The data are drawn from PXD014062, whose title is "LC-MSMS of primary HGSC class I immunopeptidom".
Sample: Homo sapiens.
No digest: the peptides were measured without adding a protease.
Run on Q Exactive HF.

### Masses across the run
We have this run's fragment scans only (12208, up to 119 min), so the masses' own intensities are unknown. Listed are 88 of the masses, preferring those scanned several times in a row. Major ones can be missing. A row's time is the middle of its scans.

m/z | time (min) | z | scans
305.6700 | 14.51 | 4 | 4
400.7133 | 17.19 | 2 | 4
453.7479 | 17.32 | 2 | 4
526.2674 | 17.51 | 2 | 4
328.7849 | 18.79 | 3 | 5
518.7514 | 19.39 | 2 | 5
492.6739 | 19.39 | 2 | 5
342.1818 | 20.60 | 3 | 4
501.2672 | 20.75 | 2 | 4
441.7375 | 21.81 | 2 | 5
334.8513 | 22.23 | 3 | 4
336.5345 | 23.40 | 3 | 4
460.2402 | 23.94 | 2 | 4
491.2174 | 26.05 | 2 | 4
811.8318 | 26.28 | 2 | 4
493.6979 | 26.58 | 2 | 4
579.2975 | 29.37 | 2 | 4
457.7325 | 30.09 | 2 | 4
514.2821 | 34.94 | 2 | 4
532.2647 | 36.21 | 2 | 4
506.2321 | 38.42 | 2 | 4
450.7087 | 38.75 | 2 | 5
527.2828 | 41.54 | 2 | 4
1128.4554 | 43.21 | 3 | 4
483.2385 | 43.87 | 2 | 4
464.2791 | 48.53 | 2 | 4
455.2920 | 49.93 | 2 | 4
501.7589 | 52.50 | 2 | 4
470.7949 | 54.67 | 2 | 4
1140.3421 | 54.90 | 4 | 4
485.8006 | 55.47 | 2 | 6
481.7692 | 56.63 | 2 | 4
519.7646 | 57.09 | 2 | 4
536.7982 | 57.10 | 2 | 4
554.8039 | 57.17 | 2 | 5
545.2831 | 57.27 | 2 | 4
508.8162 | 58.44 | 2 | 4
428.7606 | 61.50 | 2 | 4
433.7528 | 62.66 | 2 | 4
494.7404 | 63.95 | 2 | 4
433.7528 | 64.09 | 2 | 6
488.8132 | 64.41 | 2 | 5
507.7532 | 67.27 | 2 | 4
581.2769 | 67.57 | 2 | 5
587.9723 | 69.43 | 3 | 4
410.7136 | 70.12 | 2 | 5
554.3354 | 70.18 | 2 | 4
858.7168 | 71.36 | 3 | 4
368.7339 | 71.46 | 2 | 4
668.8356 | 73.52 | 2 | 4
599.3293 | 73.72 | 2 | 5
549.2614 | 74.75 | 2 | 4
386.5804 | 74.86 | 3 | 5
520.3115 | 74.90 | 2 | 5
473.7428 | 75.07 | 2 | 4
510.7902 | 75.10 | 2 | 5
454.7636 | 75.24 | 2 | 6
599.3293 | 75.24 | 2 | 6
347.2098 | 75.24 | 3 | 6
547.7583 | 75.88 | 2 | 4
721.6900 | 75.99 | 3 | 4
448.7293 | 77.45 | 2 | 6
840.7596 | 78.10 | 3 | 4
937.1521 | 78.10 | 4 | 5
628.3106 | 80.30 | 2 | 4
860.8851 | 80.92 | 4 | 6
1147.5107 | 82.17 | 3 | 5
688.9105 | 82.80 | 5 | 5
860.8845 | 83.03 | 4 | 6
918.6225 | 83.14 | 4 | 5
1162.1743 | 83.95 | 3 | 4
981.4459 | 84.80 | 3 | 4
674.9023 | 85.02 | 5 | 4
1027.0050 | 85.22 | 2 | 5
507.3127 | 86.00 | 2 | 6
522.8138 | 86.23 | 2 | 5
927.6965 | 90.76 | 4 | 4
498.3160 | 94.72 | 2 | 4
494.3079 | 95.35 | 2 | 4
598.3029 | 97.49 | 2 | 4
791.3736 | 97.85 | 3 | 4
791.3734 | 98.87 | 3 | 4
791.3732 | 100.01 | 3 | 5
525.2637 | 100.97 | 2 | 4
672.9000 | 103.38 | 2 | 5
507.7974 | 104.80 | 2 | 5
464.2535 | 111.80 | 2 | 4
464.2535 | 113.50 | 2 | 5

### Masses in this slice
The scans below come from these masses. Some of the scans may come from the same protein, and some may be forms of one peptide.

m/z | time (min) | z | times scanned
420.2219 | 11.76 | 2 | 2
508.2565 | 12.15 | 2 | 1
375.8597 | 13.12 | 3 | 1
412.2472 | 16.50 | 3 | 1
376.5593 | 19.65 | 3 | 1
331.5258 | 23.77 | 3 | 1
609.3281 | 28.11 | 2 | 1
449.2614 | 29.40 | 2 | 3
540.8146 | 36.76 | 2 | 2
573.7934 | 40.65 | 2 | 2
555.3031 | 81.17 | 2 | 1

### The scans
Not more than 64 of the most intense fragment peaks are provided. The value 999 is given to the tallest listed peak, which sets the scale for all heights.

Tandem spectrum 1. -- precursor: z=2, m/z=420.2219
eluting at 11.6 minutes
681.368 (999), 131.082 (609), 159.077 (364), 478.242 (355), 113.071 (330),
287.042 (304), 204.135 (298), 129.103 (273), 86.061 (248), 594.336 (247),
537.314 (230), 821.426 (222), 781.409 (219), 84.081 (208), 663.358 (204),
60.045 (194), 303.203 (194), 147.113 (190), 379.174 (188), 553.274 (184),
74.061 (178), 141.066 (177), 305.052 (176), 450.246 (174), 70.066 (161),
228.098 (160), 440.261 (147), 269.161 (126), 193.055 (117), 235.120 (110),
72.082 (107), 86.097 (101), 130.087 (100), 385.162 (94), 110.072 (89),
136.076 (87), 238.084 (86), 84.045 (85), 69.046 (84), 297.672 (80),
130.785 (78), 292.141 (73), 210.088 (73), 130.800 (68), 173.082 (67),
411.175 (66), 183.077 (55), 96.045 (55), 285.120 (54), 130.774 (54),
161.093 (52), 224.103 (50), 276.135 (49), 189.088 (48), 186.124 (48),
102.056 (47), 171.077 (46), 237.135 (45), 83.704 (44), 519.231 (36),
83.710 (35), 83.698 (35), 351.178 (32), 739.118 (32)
Ranked matches:
  GTSGPHVGK | 0.99
Source protein: Enhancer of filamentation 1 (NEDD9, Q14511)
Assigned peaks: 681.37 y7+, 131.08 a2+, 159.08 b2+, 204.14 y2+, 129.10 y1-H2O+, 594.34 y6+, 537.31 y5+, 84.08 K-NH3 immonium, 663.36 y7-H2O+, 60.05 S immonium, 303.20 y3+, 147.11 y1+, 379.17 internal-SGPH, 74.06 T immonium, 141.07 b2-H2O+, 70.07 P immonium, 228.10 b3-H2O+, 440.26 y4+, 269.16 y5++, 235.12 internal-PH, 72.08 V immonium, 130.09 y1-NH3+, 110.07 H immonium, 297.67 y6++, 292.14 internal-GPH, 285.12 b4-H2O+, 161.09 internal-TS-CO, 189.09 internal-TS, 186.12 y2-H2O+, 171.08 internal-TS-H2O, 237.14 internal-HV, 519.23 b6-H2O+

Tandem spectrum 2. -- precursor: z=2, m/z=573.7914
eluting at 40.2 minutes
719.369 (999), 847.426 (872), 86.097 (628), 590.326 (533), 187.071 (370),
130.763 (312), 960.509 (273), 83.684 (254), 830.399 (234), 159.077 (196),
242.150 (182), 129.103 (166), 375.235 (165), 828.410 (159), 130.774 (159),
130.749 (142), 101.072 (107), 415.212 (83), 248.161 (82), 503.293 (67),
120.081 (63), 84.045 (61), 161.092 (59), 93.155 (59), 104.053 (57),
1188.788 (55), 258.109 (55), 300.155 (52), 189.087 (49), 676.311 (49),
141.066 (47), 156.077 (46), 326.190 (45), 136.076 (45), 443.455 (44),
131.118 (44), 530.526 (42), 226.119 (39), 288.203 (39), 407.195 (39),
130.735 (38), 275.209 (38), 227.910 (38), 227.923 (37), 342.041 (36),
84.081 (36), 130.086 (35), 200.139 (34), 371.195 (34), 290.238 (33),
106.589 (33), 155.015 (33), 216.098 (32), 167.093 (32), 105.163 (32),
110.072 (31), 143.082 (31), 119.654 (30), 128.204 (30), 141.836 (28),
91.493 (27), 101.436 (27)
Ranked matches:
  GELQESQSRL | 0.99
Source protein: NF-kappa-B essential modulator (IKBKG, Q9Y6K9)
Assigned peaks: 719.37 y6+, 847.43 y7+, 86.10 L/I immonium, 590.33 y5+, 187.07 b2+, 960.51 y8+, 830.40 y7-NH3+, 159.08 a2+, 242.15 internal-LQ, 375.24 y3+, 101.07 Q immonium, 415.21 y7-H2O++, 503.29 y4+, 84.05 E-H2O immonium, 258.11 internal-QE, 300.16 b3+, 288.20 y2+, 371.20 internal-ELQ, 216.10 internal-SQ

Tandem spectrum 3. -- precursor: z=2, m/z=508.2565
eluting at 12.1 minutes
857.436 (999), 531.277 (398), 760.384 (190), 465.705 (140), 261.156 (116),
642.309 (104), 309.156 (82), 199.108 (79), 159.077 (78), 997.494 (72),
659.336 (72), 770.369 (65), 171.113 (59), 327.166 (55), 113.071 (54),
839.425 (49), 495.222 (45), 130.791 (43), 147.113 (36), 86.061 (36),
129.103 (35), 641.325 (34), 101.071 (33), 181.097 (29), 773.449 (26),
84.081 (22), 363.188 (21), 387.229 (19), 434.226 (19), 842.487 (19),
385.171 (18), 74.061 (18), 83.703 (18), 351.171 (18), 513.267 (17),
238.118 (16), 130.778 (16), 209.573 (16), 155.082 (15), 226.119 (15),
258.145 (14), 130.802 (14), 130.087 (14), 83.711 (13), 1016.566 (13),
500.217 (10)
Ranked matches:
  GTPTQPASEK | 0.99
Source protein: Protein DEK (DEK, P35659)
Assigned peaks: 857.44 y8+, 531.28 y5+, 760.38 y7+, 642.31 y6-NH3+, 309.16 internal-PTQ-H2O, 199.11 internal-TP, 159.08 b2+, 659.34 y6+, 171.11 internal-TP-CO, 327.17 internal-PTQ, 839.43 y8-H2O+, 147.11 y1+, 129.10 y1-H2O+, 641.33 y6-H2O+, 101.07 Q immonium, 181.10 internal-TP-H2O, 84.08 K-NH3 immonium, 363.19 y3+, 434.23 y4+, 385.17 internal-PASE, 74.06 T immonium, 513.27 y5-H2O+, 238.12 b3-H2O+, 226.12 internal-QP, 258.15 y2-H2O+, 130.09 y1-NH3+

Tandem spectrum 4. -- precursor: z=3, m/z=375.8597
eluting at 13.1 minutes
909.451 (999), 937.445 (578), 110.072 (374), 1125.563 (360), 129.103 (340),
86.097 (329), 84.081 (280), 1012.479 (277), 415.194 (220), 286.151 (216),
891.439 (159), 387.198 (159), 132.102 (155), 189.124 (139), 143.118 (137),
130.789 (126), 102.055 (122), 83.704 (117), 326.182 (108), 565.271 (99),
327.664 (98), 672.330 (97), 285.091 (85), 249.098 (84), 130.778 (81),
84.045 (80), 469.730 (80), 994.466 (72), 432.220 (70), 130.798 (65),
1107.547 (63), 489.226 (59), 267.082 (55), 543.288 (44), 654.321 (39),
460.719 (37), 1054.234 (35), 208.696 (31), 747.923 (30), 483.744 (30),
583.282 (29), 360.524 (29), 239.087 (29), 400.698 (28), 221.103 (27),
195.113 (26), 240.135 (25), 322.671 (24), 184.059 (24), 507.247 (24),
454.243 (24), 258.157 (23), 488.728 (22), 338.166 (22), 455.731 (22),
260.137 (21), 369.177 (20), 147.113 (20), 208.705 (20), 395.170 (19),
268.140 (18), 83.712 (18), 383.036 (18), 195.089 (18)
Ranked matches:
  REEKEQHGL | 0.99
Source protein: Early endosome antigen 1 (EEA1, Q15075)
Assigned peaks: 909.45 a7+, 937.45 b7+, 110.07 H immonium, 1125.56 precursor+, 86.10 L/I immonium, 84.08 K-NH3 immonium, 415.19 b3+, 286.15 b2+, 387.20 a3+, 132.10 y1+, 189.12 y2+, 102.06 E immonium, 326.18 y3+, 565.27 y5-H2O+, 327.66 b5-H2O++, 672.33 b5+, 84.05 E-H2O immonium, 994.47 b8+, 489.23 b8-NH3++, 543.29 b4+, 654.32 b5-H2O+, 583.28 y5+, 400.70 b6++, 454.24 y4+, 258.16 a2+, 488.73 b8-H2O++, 395.17 internal-EQH, 268.14 b2-H2O+, 195.09 internal-HG

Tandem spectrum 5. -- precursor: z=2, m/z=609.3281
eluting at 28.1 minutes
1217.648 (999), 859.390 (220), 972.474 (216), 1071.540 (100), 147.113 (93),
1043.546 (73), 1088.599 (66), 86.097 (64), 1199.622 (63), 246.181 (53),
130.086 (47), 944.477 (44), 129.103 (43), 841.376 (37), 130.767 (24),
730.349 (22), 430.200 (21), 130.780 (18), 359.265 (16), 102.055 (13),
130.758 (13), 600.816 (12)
Ranked matches:
  ERSGVNSELVK | 0.99
Source protein: Protein DEK (DEK, P35659)
Assigned peaks: 1217.65 precursor+, 859.39 b8+, 972.47 b9+, 1071.54 b10+, 147.11 y1+, 1043.55 a10+, 1088.60 y10+, 86.10 L/I immonium, 246.18 y2+, 130.09 y1-NH3+, 944.48 a9+, 129.10 y1-H2O+, 841.38 b8-H2O+, 730.35 b7+, 430.20 b4+, 359.27 y3+, 102.06 a1+, 600.82 precursor-NH3++

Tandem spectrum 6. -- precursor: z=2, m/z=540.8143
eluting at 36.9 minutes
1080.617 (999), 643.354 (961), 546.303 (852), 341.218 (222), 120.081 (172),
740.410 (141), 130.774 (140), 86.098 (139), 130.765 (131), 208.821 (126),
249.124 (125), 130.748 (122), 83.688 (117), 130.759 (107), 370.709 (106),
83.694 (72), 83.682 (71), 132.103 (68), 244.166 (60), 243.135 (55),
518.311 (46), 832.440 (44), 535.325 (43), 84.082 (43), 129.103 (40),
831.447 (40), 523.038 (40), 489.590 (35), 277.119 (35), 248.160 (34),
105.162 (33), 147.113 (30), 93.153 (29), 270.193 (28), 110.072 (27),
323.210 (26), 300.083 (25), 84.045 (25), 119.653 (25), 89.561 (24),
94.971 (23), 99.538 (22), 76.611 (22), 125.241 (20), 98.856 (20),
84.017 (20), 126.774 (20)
Ranked matches:
  RIFEPPPPK | 0.99
Source protein: ATP-dependent RNA helicase DHX15 (DHX15, O43143)
Assigned peaks: 1080.62 precursor+, 643.35 b5+, 546.30 b4+, 341.22 y3+, 120.08 F immonium, 740.41 b6+, 86.10 L/I immonium, 249.12 internal-FE-CO, 370.71 b6++, 244.17 y2+, 518.31 a4+, 535.33 y5+, 84.08 K-NH3 immonium, 129.10 y1-H2O+, 277.12 internal-FE, 147.11 y1+, 270.19 b2+, 323.21 y3-H2O+, 84.05 E-H2O immonium

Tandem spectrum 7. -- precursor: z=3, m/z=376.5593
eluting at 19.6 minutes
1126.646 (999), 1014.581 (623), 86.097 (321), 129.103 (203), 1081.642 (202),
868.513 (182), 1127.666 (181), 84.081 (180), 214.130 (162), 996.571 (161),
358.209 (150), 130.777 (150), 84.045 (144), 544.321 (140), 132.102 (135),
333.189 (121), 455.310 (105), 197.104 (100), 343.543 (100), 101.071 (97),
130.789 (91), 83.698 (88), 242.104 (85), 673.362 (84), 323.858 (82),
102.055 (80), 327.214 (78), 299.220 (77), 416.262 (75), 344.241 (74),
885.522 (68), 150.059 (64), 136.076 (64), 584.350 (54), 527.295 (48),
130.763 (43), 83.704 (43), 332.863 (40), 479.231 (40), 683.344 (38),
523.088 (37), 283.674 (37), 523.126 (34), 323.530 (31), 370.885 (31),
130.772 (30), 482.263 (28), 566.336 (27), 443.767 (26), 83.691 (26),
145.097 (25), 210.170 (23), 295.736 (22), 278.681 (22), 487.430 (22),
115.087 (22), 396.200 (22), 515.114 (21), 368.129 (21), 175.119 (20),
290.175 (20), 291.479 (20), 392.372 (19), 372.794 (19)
Ranked matches:
  GRLKEQRQL | 0.99
Source protein: Early endosome antigen 1 (EEA1, Q15075)
Assigned peaks: 86.10 L/I immonium, 868.51 b7+, 1127.67 precursor+, 84.08 K-NH3 immonium, 214.13 b2+, 996.57 b8+, 84.05 E-H2O immonium, 544.32 y4+, 132.10 y1+, 455.31 b4+, 197.10 b2-NH3+, 101.07 Q immonium, 673.36 y5+, 102.06 E immonium, 327.21 b3+, 299.22 a3+, 416.26 y3+, 584.35 b5+, 527.30 y4-NH3+, 283.67 b5-H2O++, 370.89 precursor-NH3+++, 566.34 b5-H2O+

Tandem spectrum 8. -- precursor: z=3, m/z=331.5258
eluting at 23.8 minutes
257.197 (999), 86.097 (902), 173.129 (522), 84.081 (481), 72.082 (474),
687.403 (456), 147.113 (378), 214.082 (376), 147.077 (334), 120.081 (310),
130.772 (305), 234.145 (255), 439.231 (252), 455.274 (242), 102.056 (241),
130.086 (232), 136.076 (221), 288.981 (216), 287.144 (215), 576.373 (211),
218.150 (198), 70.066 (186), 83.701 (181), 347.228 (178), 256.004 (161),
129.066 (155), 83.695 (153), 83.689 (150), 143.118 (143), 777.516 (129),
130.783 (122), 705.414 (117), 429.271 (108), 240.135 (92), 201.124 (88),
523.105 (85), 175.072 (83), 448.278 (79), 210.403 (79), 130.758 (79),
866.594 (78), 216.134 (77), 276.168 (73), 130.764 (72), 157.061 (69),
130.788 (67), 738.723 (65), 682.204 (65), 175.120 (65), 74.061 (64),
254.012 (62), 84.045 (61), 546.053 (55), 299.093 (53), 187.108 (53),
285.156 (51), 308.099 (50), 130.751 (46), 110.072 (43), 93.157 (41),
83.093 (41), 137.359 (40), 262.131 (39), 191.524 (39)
Ranked matches:
  SSIEKTISK | 0.99
Source protein: Immunoglobulin heavy constant gamma 4 (IGHG4, P01861)
Assigned peaks: 86.10 L/I immonium, 84.08 K-NH3 immonium, 687.40 y6-H2O+, 147.11 y1+, 147.08 a2+, 234.15 y2+, 102.06 E immonium, 130.09 y1-NH3+, 576.37 y5+, 347.23 y3+, 705.41 y6+, 175.07 b2+, 448.28 y4+, 216.13 y2-H2O+, 157.06 b2-H2O+, 74.06 y1++, 84.05 E-H2O immonium

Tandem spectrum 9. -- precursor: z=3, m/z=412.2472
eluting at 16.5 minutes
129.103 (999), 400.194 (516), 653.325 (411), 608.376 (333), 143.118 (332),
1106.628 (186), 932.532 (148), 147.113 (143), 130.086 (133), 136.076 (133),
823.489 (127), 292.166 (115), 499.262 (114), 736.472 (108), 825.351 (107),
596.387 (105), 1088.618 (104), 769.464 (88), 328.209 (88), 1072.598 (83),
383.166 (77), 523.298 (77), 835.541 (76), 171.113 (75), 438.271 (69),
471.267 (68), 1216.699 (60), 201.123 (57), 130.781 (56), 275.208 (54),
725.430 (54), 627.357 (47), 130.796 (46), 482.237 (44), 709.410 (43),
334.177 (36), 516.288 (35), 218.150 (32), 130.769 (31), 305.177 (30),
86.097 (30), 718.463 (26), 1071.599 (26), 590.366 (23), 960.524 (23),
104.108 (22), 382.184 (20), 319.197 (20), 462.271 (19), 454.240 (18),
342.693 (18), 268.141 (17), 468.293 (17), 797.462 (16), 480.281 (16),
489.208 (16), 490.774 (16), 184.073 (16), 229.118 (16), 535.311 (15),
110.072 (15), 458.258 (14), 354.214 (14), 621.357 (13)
Ranked matches:
  QRDVKGLYKK | 0.99
Source protein: Bifunctional 3'-phosphoadenosine 5'-phosphosulfate synthase 1 (PAPSS1, O43252)
Assigned peaks: 129.10 y1-H2O+, 400.19 b3+, 608.38 y5+, 932.53 a8+, 147.11 y1+, 130.09 y1-NH3+, 136.08 Y immonium, 499.26 b4+, 736.47 y6+, 1088.62 b9+, 769.46 a7+, 383.17 b3-NH3+, 835.54 y7+, 438.27 y3+, 471.27 a4+, 275.21 y2+, 627.36 b5+, 482.24 b4-NH3+, 334.18 b6-NH3++, 305.18 b5-H2O++, 86.10 L/I immonium, 1071.60 b9-NH3+, 960.52 b8+, 382.18 b3-H2O+, 462.27 internal-KGLY, 342.69 b6++, 268.14 b2-NH3+, 797.46 b7+

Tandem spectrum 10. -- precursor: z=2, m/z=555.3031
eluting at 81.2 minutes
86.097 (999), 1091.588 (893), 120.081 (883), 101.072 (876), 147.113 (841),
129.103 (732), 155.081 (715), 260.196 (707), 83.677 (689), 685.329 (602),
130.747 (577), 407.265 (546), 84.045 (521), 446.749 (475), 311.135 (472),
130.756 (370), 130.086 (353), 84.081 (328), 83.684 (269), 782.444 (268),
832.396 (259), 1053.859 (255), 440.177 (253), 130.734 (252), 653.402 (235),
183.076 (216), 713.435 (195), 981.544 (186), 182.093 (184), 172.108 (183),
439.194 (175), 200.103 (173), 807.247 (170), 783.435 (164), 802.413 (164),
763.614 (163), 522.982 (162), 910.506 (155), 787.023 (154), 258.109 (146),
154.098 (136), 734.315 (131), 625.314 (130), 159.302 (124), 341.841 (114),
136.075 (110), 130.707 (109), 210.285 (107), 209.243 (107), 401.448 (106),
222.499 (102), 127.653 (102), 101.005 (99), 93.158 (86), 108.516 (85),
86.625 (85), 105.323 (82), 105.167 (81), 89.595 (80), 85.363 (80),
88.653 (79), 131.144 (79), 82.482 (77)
Ranked matches:
  QAQEVFFLK | 0.99
Source protein: Programmed cell death 6-interacting protein (PDCD6IP, Q8WUM4)
Assigned peaks: 86.10 L/I immonium, 120.08 F immonium, 101.07 a1+, 147.11 y1+, 129.10 y1-H2O+, 260.20 y2+, 685.33 b6-H2O+, 407.27 y3+, 84.05 E-H2O immonium, 446.75 y7-H2O++, 311.14 b3-NH3+, 130.09 y1-NH3+, 84.08 K-NH3 immonium, 782.44 y6+, 832.40 b7-H2O+, 440.18 b4-NH3+, 653.40 y5+, 183.08 b2-NH3+, 981.54 y8+, 182.09 b2-H2O+, 172.11 a2+, 439.19 b4-H2O+, 200.10 b2+, 910.51 y7+, 258.11 internal-QE

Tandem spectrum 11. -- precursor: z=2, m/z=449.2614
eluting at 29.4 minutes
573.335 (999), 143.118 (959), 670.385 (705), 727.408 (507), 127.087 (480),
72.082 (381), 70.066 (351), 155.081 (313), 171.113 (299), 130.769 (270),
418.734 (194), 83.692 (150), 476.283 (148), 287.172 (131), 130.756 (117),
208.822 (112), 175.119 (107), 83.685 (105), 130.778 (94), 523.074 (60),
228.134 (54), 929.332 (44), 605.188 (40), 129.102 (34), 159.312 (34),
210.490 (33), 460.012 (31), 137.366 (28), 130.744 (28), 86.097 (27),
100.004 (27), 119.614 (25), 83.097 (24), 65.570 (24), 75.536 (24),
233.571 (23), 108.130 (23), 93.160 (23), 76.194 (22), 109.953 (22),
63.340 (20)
Ranked matches:
  AVGPPTTVR | 0.99
Source protein: Extracellular sulfatase Sulf-1 (SULF1, Q8IWU6)
Assigned peaks: 573.34 y5+, 143.12 a2+, 670.39 y6+, 727.41 y7+, 127.09 internal-GP-CO, 72.08 V immonium, 70.07 P immonium, 155.08 internal-GP, 171.11 b2+, 476.28 y4+, 287.17 y5++, 175.12 y1+, 228.13 b3+

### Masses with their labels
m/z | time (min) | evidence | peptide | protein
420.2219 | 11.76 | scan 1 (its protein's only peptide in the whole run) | GTSGPHVGK | NEDD9 (rests on one peptide)
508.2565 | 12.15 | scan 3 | GTPTQPASEK | DEK
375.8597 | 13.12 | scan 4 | REEKEQHGL | EEA1
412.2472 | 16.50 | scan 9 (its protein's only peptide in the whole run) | QRDVKGLYKK | PAPSS1 (rests on one peptide)
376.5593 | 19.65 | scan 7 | GRLKEQRQL | EEA1
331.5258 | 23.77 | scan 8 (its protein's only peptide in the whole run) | SSIEKTISK | IGHG4 (rests on one peptide)
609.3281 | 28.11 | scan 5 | ERSGVNSELVK | DEK
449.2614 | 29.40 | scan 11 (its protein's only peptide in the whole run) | AVGPPTTVR | SULF1 (rests on one peptide)
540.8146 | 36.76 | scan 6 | RIFEPPPPK | DHX15
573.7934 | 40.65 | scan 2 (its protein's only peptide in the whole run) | GELQESQSRL | IKBKG (rests on one peptide)
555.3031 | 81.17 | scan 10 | QAQEVFFLK | PDCD6IP

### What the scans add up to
- Scans 3 and 5: 2 peptides of Protein DEK (DEK, P35659). These scans cover residues 12-21 and 167-177 of its 375 residues.
- Scans 4 and 7: 2 peptides of Early endosome antigen 1 (EEA1, Q15075). These scans cover residues 402-410 and 435-443 of its 1411 residues.